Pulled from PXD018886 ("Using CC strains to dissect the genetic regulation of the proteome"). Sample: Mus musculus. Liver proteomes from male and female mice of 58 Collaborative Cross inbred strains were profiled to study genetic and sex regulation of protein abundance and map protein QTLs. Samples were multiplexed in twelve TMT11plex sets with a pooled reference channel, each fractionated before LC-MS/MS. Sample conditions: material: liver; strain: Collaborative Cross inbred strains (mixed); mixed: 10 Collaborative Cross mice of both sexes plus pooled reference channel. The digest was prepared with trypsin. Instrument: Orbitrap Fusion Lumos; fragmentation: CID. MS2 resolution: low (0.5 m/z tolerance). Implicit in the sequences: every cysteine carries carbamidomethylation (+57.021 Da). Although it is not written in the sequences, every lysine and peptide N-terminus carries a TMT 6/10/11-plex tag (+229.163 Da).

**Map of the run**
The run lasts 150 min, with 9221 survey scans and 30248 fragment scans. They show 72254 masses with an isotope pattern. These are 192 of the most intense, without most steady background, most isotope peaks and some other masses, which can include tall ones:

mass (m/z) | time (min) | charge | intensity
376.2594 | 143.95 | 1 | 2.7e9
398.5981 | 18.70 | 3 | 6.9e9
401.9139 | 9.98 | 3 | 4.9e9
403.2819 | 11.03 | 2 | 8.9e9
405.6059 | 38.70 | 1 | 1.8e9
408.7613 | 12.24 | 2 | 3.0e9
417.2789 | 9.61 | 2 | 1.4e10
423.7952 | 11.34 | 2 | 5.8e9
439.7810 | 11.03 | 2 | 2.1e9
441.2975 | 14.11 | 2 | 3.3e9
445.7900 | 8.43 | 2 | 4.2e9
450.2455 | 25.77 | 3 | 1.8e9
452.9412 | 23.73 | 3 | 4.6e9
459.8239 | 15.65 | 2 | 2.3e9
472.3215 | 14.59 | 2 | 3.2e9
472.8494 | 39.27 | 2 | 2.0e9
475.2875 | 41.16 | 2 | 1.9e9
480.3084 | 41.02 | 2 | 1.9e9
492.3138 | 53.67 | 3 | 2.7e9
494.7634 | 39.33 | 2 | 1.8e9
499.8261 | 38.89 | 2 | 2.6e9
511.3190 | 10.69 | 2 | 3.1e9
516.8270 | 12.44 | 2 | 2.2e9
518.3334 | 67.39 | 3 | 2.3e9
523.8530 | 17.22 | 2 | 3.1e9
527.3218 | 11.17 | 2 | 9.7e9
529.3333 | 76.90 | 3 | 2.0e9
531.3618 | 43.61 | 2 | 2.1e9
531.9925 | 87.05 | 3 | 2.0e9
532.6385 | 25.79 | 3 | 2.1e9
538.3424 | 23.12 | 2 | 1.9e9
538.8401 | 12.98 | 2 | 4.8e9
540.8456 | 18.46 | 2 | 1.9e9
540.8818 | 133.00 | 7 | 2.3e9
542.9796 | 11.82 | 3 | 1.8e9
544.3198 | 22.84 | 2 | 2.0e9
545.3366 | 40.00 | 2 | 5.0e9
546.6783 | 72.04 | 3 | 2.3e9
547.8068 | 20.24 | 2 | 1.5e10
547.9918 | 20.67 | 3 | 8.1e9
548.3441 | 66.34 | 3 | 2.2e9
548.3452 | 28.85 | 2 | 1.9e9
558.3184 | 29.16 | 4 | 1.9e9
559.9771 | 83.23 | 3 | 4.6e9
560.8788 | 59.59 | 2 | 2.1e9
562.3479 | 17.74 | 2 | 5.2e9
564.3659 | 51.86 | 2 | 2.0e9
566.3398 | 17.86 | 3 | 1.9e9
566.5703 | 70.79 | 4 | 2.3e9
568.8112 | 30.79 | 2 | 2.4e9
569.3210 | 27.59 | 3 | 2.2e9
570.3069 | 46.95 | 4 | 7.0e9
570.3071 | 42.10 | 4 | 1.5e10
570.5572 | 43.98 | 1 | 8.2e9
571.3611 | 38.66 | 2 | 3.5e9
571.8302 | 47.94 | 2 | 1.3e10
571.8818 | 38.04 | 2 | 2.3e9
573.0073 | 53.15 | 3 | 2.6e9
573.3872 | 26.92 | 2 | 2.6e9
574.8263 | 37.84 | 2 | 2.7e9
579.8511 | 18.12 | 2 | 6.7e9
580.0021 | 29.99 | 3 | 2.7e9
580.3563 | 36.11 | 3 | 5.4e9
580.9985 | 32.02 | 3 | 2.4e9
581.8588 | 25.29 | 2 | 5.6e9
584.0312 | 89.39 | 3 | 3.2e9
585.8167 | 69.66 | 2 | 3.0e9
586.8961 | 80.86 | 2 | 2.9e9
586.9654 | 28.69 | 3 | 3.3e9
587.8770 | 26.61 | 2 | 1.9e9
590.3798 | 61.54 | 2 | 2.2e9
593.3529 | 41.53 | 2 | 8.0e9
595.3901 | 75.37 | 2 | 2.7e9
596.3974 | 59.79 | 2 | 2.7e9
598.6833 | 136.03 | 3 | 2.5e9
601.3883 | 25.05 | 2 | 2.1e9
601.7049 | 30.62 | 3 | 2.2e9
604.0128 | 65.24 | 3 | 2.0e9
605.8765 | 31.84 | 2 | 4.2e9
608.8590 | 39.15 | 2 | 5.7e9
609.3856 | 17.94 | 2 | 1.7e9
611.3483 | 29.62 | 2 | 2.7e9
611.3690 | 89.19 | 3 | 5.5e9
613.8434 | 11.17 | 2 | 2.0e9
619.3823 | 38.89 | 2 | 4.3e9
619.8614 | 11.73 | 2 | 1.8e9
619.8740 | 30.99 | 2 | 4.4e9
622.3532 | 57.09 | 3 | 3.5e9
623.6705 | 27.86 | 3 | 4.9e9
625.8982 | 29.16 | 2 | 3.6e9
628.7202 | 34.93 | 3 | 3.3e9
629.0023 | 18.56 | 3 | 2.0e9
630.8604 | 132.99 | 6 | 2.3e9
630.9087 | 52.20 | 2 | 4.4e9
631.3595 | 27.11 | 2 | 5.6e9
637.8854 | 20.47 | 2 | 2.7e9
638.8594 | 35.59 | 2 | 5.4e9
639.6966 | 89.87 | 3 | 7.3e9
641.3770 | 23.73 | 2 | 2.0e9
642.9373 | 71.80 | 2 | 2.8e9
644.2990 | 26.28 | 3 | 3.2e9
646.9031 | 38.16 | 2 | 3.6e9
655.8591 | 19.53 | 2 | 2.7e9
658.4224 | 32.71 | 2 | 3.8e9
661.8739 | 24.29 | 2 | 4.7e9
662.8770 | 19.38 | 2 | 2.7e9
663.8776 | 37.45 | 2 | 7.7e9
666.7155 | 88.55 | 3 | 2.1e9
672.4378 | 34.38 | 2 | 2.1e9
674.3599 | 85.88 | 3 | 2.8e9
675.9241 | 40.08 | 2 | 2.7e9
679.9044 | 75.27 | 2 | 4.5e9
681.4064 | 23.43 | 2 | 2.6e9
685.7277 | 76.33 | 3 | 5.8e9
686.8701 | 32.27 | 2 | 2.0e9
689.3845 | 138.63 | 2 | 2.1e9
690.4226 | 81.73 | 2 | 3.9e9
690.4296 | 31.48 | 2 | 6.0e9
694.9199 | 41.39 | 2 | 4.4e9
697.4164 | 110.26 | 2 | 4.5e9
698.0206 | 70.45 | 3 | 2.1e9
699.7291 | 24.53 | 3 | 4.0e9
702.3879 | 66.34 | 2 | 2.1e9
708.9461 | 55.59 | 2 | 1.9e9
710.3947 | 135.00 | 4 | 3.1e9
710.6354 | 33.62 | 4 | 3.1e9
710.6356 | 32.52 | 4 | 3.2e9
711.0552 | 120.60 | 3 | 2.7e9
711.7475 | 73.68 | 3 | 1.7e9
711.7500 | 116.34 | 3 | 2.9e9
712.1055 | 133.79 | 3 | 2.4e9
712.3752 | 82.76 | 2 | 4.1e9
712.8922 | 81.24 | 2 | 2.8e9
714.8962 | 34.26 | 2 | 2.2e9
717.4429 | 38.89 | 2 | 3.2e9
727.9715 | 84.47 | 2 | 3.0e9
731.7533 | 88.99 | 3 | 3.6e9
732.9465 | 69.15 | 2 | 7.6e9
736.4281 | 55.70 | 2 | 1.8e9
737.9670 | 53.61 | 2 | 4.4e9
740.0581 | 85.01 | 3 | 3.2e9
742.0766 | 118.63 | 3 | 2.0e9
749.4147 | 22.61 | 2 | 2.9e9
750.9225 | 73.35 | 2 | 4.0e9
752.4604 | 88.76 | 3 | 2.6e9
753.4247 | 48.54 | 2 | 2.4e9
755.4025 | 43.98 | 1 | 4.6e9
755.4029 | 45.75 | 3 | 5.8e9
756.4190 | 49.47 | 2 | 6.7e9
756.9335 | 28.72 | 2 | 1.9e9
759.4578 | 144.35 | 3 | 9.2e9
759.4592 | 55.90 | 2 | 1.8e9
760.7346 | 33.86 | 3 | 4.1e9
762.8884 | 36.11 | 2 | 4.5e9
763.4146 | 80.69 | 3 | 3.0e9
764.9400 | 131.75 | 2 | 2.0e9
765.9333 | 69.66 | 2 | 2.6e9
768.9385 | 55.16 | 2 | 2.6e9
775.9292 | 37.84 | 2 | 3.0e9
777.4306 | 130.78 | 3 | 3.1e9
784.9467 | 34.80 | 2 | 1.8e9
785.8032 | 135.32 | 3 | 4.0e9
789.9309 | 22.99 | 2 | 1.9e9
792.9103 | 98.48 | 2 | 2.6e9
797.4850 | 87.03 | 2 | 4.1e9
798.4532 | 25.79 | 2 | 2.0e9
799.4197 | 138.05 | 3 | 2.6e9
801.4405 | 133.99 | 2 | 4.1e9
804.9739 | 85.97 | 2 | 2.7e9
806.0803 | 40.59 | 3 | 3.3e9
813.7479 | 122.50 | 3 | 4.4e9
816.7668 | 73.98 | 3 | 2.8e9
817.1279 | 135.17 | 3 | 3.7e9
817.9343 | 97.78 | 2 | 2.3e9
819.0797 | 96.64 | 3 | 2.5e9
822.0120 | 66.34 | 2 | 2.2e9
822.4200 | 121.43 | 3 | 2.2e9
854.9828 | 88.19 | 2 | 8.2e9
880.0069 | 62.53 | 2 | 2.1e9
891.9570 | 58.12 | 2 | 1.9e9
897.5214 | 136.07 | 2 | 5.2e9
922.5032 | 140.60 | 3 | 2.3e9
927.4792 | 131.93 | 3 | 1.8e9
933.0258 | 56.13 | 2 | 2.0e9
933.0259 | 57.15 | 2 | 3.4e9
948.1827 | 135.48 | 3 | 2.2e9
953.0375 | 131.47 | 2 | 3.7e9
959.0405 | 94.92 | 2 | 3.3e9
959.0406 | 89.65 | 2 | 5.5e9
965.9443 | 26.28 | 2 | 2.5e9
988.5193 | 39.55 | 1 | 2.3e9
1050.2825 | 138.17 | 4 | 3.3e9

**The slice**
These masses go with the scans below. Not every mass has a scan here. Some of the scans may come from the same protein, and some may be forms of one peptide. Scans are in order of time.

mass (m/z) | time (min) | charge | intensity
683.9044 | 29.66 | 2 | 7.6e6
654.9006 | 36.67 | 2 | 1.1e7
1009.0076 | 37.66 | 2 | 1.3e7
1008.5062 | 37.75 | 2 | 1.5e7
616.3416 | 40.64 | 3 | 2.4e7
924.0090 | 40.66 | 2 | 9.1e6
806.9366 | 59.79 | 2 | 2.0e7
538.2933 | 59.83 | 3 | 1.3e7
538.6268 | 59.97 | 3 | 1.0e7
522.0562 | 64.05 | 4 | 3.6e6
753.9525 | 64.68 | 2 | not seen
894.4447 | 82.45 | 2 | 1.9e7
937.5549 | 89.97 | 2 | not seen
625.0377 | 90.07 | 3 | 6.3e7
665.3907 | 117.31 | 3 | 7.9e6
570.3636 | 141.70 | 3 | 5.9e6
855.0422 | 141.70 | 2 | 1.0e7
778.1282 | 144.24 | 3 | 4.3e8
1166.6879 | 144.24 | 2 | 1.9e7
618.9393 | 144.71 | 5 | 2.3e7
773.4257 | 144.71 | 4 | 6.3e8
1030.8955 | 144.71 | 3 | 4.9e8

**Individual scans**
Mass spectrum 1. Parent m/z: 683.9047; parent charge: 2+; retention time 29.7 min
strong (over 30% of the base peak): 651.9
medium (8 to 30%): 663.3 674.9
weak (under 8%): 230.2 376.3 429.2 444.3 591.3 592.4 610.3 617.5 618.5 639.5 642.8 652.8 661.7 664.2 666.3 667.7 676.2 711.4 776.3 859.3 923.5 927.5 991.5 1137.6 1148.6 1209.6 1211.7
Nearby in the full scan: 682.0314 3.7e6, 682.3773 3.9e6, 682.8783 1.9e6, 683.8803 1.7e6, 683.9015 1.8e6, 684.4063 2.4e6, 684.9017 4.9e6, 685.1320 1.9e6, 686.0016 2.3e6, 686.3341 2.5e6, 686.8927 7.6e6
Best match: TIM[Oxidation]LATDK
Probability correct: 0.99
Assigned peaks: 376.3 y1 | 444.3 b2 | 591.3 b3 | 592.4 y3 | 663.3 y4 | 664.2 y4 iso1 | 674.9 precursor-H2O++ | 991.5 b7

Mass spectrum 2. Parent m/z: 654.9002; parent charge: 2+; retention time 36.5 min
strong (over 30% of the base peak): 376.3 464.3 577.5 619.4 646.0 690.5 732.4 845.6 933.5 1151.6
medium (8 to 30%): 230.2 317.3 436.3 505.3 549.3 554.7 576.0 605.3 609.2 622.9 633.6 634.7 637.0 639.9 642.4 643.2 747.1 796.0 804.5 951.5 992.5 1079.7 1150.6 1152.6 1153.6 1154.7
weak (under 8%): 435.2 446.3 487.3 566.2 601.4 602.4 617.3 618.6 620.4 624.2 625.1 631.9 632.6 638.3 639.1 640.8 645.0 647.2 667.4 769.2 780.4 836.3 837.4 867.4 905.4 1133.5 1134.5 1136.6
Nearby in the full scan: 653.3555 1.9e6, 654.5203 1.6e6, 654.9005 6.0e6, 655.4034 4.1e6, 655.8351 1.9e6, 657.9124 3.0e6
Best match: SFIINEK
Probability correct: 0.99
Assigned peaks: 317.3 b1 | 376.3 y1 | 436.3 a2 | 446.3 b2-H2O | 464.3 b2 | 487.3 y2-H2O | 505.3 y2 | 549.3 a3 | 577.5 b3 | 601.4 y3-H2O | 619.4 y3 | 620.4 y3 iso1 | 646.0 precursor-H2O++ | 690.5 b4 | 732.4 y4 | 804.5 b5 | 845.6 y5 | 933.5 b6 | 992.5 y6

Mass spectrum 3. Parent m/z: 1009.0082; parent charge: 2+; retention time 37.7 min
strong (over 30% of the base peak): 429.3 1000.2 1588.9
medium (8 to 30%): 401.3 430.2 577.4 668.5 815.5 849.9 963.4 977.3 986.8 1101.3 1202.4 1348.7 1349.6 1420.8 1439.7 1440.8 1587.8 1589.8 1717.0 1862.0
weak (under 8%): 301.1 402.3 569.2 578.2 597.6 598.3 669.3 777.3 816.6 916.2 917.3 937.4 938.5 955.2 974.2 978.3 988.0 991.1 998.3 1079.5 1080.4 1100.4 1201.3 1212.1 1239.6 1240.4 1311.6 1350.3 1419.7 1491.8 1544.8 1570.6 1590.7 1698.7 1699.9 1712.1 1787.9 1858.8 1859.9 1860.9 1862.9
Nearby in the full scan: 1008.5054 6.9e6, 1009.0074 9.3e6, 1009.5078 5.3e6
Best match: AQPAAFTYCAETSTLR with an M+1 precursor
Probability correct: 0.99
Assigned peaks: 301.1 b1 | 401.3 a2 | 429.3 b2 | 430.2 b2 iso1 | 577.4 y5 | 578.2 y5 iso1 | 597.6 b4 | 668.5 b5 | 815.5 b6 | 816.6 b6 iso1 | 937.4 y8 | 1079.5 b8 | 1239.6 b9 | 1240.4 b9 iso1 | 1348.7 y11 | 1419.7 y12 | 1439.7 b11 | 1587.8 y14

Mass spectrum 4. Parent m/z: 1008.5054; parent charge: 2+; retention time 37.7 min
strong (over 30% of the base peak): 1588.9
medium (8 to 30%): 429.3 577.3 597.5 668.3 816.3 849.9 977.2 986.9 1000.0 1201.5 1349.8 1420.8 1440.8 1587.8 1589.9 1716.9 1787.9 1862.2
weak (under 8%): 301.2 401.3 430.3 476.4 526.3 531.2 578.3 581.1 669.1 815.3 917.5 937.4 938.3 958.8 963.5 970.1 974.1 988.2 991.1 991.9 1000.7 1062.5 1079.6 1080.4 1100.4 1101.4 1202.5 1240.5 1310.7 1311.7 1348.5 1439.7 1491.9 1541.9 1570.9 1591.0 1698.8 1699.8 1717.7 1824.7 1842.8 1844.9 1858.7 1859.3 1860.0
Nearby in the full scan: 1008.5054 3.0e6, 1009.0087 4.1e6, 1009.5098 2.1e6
Best match: AQPAAFTYCAETSTLR
Probability correct: 0.99
Assigned peaks: 301.2 b1 | 401.3 a2 | 429.3 b2 | 430.3 b2 iso1 | 476.4 y4 | 526.3 b3 | 577.3 y5 | 578.3 y5 iso1 | 597.5 b4 | 668.3 b5 | 937.4 y8 | 938.3 y8 iso1 | 1062.5 b8-NH3 | 1079.6 b8 | 1080.4 b8 iso1 | 1201.5 y10 | 1202.5 y10 iso1 | 1310.7 b10 | 1311.7 b10 iso1 | 1348.5 y11 | 1439.7 b11 | 1587.8 y14 | 1698.8 y15-NH3 | 1699.8 y15-NH3 iso1

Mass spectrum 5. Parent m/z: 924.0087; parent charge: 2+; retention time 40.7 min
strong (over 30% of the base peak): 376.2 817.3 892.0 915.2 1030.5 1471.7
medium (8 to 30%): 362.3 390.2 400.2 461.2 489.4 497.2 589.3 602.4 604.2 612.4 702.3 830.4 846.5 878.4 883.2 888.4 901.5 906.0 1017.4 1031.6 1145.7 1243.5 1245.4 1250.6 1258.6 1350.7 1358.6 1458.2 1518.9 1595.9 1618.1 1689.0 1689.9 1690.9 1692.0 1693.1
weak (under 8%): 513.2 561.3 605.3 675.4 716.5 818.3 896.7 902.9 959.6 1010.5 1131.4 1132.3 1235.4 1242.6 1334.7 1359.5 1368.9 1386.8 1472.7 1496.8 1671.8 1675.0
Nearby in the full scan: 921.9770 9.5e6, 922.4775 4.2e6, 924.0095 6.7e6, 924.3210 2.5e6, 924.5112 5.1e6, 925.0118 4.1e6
Best match: CAQLDAENNILK
Probability correct: 0.99
Assigned peaks: 362.3 a1 | 376.2 y1 | 390.2 b1 | 461.2 b2 | 489.4 y2 | 561.3 a3 | 589.3 b3 | 602.4 y3 | 702.3 b4 | 716.5 y4 | 817.3 b5 | 818.3 b5 iso1 | 830.4 y5 | 888.4 b6 | 915.2 precursor-H2O++ | 959.6 y6 | 1017.4 b7 | 1030.5 y7 | 1031.6 y7 iso1 | 1131.4 b8 | 1132.3 b8 iso1 | 1145.7 y8 | 1245.4 b9 | 1258.6 y9 | 1358.6 b10 | 1359.5 b10 iso1 | 1368.9 y10-H2O | 1386.8 y10 | 1471.7 b11 | 1472.7 b11 iso1

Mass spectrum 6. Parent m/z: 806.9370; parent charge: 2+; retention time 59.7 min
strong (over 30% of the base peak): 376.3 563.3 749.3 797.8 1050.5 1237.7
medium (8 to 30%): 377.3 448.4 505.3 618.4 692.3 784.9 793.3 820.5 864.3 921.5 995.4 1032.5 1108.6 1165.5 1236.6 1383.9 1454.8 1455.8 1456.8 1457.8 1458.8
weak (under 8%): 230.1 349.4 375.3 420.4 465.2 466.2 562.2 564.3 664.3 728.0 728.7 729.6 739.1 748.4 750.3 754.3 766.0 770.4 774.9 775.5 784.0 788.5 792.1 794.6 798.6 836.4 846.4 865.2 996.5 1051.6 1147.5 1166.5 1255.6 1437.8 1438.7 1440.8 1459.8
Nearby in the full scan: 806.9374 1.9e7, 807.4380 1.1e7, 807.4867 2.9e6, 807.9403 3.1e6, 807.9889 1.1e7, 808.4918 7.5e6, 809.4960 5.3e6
Best match: FADETAMLEK
Probability correct: 0.99
Assigned peaks: 349.4 a1 | 376.3 y1 | 420.4 a2 | 448.4 b2 | 505.3 y2 | 563.3 b3 | 564.3 b3 iso1 | 618.4 y3 | 664.3 a4 | 692.3 b4 | 749.3 y4 | 750.3 y4 iso1 | 775.5 b5-H2O | 793.3 b5 | 797.8 precursor-H2O++ | 820.5 y5 | 836.4 a6 | 846.4 b6-H2O | 864.3 b6 | 865.2 b6 iso1 | 921.5 y6 | 995.4 b7 | 996.5 b7 iso1 | 1032.5 y7-H2O | 1050.5 y7 | 1051.6 y7 iso1 | 1108.6 b8 | 1147.5 y8-H2O | 1165.5 y8 | 1166.5 y8 iso1 | 1236.6 y9 | 1237.7 b9

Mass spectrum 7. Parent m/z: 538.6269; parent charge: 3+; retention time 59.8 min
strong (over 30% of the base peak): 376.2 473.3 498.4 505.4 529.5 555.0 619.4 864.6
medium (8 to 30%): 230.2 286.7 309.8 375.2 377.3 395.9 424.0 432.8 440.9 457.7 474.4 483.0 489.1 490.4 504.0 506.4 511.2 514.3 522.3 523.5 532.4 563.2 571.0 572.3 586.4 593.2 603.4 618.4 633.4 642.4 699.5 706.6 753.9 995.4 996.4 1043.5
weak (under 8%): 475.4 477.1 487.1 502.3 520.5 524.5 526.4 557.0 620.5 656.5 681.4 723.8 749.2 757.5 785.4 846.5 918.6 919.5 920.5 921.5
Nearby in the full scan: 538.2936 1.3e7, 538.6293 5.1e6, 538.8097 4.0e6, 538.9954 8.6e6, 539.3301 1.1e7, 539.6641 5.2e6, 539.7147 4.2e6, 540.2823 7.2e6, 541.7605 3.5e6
Best match: FADETAMLEK with an M+1 precursor
Probability correct: 0.99
Assigned peaks: 309.8 y3++ | 375.2 y4++ | 376.2 y1 | 377.3 y1 iso1 | 432.8 b6++ | 498.4 b7++ | 505.4 y2 | 506.4 y2 iso1 | 532.4 precursor-H2O+++ | 555.0 b8++ | 563.2 b3 | 618.4 y3 | 619.4 b9++ | 846.5 b6-H2O | 995.4 b7 | 996.4 b7 iso1

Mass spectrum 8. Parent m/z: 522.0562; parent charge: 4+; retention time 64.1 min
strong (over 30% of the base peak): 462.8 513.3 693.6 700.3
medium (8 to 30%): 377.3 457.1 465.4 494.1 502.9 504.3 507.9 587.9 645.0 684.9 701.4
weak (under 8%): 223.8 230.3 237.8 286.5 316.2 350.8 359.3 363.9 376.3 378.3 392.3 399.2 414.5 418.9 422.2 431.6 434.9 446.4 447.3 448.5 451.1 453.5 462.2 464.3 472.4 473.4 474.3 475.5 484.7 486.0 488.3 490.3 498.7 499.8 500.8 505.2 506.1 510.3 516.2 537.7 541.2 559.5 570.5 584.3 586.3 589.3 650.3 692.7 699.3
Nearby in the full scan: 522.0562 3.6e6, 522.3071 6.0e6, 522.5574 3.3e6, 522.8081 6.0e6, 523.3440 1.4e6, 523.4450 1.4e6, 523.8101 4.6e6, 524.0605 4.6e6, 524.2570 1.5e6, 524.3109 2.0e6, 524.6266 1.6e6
Best match: FPPEPNGILHIGHAK
Probability correct: 0.99
Assigned peaks: 376.3 y1 | 377.3 b1 | 378.3 b1 iso1 | 462.8 y11+++ | 474.3 b2 | 502.9 y7++ | 584.3 y3 | 587.9 y9++ | 645.0 y10++ | 693.6 y11++ | 700.3 b4 | 701.4 b4 iso1

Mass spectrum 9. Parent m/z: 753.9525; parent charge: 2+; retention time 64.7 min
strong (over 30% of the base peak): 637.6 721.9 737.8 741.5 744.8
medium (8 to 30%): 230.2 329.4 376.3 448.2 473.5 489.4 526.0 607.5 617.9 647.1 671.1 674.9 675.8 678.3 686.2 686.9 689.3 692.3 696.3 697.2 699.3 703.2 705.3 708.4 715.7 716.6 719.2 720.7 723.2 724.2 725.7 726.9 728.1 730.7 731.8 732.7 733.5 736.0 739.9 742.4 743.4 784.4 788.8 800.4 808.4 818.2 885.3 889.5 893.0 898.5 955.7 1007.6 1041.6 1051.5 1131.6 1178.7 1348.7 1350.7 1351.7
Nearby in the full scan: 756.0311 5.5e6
Best match: VCETVSLLK
Probability correct: 0.99
Assigned peaks: 329.4 b1 | 376.3 y1 | 489.4 y2 | 689.3 y4 | 719.2 b4 | 744.8 precursor-H2O++ | 800.4 b5-H2O | 889.5 y6 | 1131.6 b8 | 1178.7 y8

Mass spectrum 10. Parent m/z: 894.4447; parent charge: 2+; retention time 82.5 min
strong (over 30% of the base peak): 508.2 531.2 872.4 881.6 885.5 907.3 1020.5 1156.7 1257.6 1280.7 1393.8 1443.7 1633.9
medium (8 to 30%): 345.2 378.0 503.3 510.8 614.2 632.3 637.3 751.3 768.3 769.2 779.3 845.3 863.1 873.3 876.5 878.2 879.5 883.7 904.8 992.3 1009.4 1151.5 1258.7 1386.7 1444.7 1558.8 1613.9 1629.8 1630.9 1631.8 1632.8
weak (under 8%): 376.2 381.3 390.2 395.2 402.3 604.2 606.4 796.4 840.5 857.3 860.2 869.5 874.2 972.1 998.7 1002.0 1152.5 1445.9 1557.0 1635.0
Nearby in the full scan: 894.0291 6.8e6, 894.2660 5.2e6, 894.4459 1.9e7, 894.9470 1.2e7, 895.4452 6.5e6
Best match: DGETFQLMELYGR
Probability correct: 0.99
Assigned peaks: 345.2 b1 | 378.0 y3-NH3 | 395.2 y3 | 402.3 b2 | 503.3 a3 | 508.2 y4 | 531.2 b3 | 604.2 a4 | 614.2 b4-H2O | 632.3 b4 | 637.3 y5 | 751.3 a5 or y6-NH3 | 768.3 y6 | 769.2 y6 iso1 | 779.3 b5 | 879.5 a6 | 881.6 y7 | 885.5 precursor-H2O++ | 907.3 b6 | 1009.4 y8 | 1020.5 b7 | 1151.5 b8 | 1152.5 b8 iso1 | 1156.7 y9 | 1257.6 y10 | 1258.7 y10 iso1 | 1280.7 b9 | 1386.7 y11 | 1393.8 b10 | 1443.7 y12 | 1444.7 y12 iso1 | 1613.9 b12

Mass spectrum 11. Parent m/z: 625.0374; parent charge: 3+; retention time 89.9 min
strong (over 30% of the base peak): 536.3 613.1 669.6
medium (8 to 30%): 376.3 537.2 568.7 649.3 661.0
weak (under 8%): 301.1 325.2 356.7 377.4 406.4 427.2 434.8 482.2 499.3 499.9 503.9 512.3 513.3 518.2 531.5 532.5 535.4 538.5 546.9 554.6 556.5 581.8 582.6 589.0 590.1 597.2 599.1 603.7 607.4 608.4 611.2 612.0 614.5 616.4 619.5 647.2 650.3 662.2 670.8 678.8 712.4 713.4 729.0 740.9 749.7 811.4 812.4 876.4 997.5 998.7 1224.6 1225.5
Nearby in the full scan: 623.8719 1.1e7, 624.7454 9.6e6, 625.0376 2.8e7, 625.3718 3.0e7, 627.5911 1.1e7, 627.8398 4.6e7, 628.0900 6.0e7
Best match: AANILVGENLICK
Probability correct: 0.99
Assigned peaks: 325.2 y3++ | 376.3 y1 | 377.4 y1 iso1 | 406.4 b6++ | 434.8 b7++ | 499.3 b8++ | 536.3 y2 | 537.2 y2 iso1 | 556.5 b9++ | 613.1 b10++ | 649.3 y3 | 650.3 y3 iso1 | 669.6 b11++ | 712.4 b5 | 713.4 b5 iso1 | 749.7 b12++ | 811.4 b6 | 812.4 b6 iso1

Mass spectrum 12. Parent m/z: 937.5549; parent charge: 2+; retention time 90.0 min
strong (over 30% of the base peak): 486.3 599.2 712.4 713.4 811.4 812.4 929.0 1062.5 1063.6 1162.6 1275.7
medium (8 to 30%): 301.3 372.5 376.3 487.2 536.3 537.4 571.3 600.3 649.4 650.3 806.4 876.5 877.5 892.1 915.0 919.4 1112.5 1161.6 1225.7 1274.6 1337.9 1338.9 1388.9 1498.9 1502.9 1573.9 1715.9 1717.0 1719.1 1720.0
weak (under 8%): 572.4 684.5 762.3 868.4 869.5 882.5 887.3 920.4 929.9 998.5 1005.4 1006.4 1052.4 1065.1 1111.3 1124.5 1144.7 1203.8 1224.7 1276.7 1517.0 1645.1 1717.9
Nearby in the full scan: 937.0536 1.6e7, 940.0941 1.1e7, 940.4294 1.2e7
Relative to scan 11, the neutral mass is about 1.00 Da heavier. Recurring here: that scan's b5, b6, y1, y2 and y3.
Best match: AANILVGEN[Deamidated]LICK
Probability correct: 0.55
Alternatives: AAN[Deamidated]ILVGENLICK - 0.25; AANILVGENLICK with an M+1 precursor - 0.05
Deamidation and a 13C precursor both add about 1 Da.
Assigned peaks (best match): 301.3 b1 | 376.3 y1 | 486.3 b3 | 487.2 b3 iso1 | 536.3 y2 | 571.3 a4 | 599.2 b4 | 600.3 b4 iso1 | 649.4 y3 | 684.5 a5 | 712.4 b5 | 762.3 y4 | 811.4 b6 | 868.4 b7 | 929.0 precursor-H2O++ | 1063.6 y7 | 1112.5 b9 | 1144.7 y8-H2O | 1162.6 y8 | 1225.7 b10 | 1275.7 y9 | 1276.7 y9 iso1 | 1338.9 b11 | 1388.9 y10 | 1498.9 b12 | 1502.9 y11 | 1573.9 y12

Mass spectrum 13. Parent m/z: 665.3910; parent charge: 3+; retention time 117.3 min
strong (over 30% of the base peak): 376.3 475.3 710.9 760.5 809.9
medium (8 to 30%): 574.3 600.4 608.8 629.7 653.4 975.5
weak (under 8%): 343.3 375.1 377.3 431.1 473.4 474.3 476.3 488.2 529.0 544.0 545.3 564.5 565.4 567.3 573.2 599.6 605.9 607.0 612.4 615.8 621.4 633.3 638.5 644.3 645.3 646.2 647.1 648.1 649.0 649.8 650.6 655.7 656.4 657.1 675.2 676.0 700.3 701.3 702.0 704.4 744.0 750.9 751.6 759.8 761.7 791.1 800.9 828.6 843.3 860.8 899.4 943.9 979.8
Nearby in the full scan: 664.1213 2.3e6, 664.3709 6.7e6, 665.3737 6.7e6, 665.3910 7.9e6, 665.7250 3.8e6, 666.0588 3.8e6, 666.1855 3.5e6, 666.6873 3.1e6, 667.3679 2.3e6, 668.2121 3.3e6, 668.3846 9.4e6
Best match: ITGVDLFGTTDAVVK
Probability correct: 0.99
Assigned peaks: 343.3 b1 | 376.3 y1 | 377.3 y1 iso1 | 475.3 y2 | 476.3 y2 iso1 | 574.3 y3 | 600.4 b4 | 608.8 b10-H2O++ | 710.9 b12++ | 760.5 y5 or b13++ | 809.9 b14++ | 975.5 b7

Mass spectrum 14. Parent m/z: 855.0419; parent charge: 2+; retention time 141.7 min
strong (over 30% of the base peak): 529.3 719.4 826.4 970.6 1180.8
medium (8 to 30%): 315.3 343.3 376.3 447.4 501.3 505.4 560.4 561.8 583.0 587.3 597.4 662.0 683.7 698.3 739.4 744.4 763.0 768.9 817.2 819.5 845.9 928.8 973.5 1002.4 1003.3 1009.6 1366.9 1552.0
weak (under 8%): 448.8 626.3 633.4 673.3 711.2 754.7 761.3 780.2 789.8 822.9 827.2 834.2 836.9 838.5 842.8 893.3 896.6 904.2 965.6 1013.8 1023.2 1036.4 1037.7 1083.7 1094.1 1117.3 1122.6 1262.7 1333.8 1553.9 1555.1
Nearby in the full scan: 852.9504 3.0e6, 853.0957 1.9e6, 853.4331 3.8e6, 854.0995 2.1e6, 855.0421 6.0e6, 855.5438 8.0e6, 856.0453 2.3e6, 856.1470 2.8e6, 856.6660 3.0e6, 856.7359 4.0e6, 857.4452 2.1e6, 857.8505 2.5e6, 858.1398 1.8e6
Best match: LWPLPEALLAK
Probability correct: 0.99
Assigned peaks: 315.3 a1 | 343.3 b1 | 376.3 y1 | 447.4 y2 | 501.3 a2 | 529.3 b2 | 560.4 y3 | 626.3 b3 | 673.3 y4 | 739.4 b4 | 744.4 y5 | 845.9 precursor-H2O++ | 965.6 b6 | 970.6 y7 | 1083.7 y8 | 1180.8 y9 | 1262.7 b9 | 1333.8 b10 | 1366.9 y10

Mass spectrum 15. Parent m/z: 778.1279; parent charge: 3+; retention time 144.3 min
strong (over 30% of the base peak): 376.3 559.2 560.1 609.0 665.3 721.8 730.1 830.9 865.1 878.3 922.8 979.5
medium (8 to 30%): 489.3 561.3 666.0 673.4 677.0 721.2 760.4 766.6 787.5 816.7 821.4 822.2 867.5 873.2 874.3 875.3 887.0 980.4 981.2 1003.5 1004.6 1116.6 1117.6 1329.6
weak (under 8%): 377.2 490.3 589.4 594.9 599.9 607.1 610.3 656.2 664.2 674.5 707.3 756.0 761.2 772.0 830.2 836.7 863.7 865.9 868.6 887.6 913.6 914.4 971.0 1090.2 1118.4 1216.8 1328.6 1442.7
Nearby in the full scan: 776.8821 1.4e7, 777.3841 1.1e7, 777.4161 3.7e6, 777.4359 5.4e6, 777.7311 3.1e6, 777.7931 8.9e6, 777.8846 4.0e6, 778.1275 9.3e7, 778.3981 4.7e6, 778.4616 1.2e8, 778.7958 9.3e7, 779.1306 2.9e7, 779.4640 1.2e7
Best match: VFVEYIHVLENSLALK
Probability correct: 0.99
Assigned peaks: 376.3 y1 | 377.2 y1 iso1 | 489.3 y2 | 490.3 y2 iso1 | 559.2 y8++ or b7++ | 560.1 y3 | 561.3 y3 iso1 | 609.0 b8++ | 665.3 b9++ | 673.4 y4 | 674.5 y4 iso1 | 677.0 y10++ | 730.1 b10++ | 760.4 y5 | 761.2 y5 iso1 | 821.4 b12-H2O++ | 830.9 b12++ | 867.5 b5 | 868.6 b5 iso1 | 874.3 y6 | 875.3 y6 iso1 | 887.0 b13++ | 922.8 b14++ | 979.5 b15++ | 1003.5 y7 | 1004.6 y7 iso1 | 1116.6 y8 | 1329.6 b9

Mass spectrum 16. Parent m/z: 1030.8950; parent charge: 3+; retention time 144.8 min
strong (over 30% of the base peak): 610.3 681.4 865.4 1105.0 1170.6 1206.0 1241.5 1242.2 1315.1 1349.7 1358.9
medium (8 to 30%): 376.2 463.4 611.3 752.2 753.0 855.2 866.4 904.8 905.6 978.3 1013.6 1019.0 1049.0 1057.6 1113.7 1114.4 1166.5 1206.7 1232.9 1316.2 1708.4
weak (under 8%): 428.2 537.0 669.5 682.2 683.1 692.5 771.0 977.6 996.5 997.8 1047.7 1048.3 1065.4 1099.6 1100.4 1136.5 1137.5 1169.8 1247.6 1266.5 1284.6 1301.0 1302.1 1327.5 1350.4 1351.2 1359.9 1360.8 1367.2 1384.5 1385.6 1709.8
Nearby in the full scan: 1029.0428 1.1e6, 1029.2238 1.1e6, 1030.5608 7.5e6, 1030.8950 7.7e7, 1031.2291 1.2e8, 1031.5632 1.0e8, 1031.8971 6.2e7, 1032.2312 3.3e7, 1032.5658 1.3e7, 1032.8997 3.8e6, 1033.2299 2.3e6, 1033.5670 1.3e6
Best match: GIHCAIDASQTPDIVFASILAAFSK
Probability correct: 0.99
Assigned peaks: 376.2 y1 | 463.4 y2 | 610.3 y3 | 611.3 y3 iso1 | 681.4 y4 | 752.2 y5 | 855.2 b14++ | 865.4 y6 | 866.4 y6 iso1 | 904.8 y15++ or b15++ | 978.3 b16++ or b7-H2O | 996.5 b7 | 1013.6 b17++ | 1065.4 y8 | 1113.7 b19++ | 1206.0 b21++ | 1241.5 b22++ | 1315.1 b23++

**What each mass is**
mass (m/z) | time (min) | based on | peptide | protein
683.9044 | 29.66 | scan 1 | TIM[Oxidation]LATDK | Mup20
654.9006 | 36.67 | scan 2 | SFIINEK | Eif3c
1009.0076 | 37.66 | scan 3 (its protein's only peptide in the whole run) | AQPAAFTYCAETSTLR with an M+1 precursor | Ganc (rests on one peptide)
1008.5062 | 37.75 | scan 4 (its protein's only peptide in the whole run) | AQPAAFTYCAETSTLR | Ganc (rests on one peptide)
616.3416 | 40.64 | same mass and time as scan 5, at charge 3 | CAQLDAENNILK | Akap9
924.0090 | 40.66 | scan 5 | CAQLDAENNILK | Akap9
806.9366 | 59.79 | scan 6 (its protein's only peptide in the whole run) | FADETAMLEK | Prorsd1 (rests on one peptide)
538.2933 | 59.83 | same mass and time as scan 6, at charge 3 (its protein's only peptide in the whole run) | FADETAMLEK | Prorsd1 (rests on one peptide)
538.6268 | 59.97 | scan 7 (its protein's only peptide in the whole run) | FADETAMLEK with an M+1 precursor | Prorsd1 (rests on one peptide)
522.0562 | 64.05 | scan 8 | FPPEPNGILHIGHAK | Qars1
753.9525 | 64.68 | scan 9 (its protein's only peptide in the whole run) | VCETVSLLK | Ddx60 (rests on one peptide)
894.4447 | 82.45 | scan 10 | DGETFQLMELYGR | Mup20
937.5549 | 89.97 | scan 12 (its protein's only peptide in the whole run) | AANILVGEN[Deamidated]LICK (uncertain) | Yes1 (rests on one peptide)
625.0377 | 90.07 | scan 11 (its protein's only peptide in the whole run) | AANILVGENLICK | Yes1 (rests on one peptide)
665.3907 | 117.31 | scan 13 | ITGVDLFGTTDAVVK | Copa
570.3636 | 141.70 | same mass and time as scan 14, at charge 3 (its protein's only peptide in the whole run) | LWPLPEALLAK | Tbl3 (rests on one peptide)
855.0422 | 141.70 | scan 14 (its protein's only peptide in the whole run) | LWPLPEALLAK | Tbl3 (rests on one peptide)
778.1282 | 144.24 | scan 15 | VFVEYIHVLENSLALK | Mup20
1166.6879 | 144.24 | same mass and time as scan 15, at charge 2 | VFVEYIHVLENSLALK | Mup20
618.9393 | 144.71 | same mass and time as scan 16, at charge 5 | GIHCAIDASQTPDIVFASILAAFSK | Ak2
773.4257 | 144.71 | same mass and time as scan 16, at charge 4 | GIHCAIDASQTPDIVFASILAAFSK | Ak2
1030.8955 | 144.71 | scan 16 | GIHCAIDASQTPDIVFASILAAFSK | Ak2

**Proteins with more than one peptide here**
- Scans 1, 10 and 15: 3 peptides of Major urinary protein 20 (Mup20, Q5FW60). These scans cover residues 40-47, 59-74 and 129-141 of its 181 residues.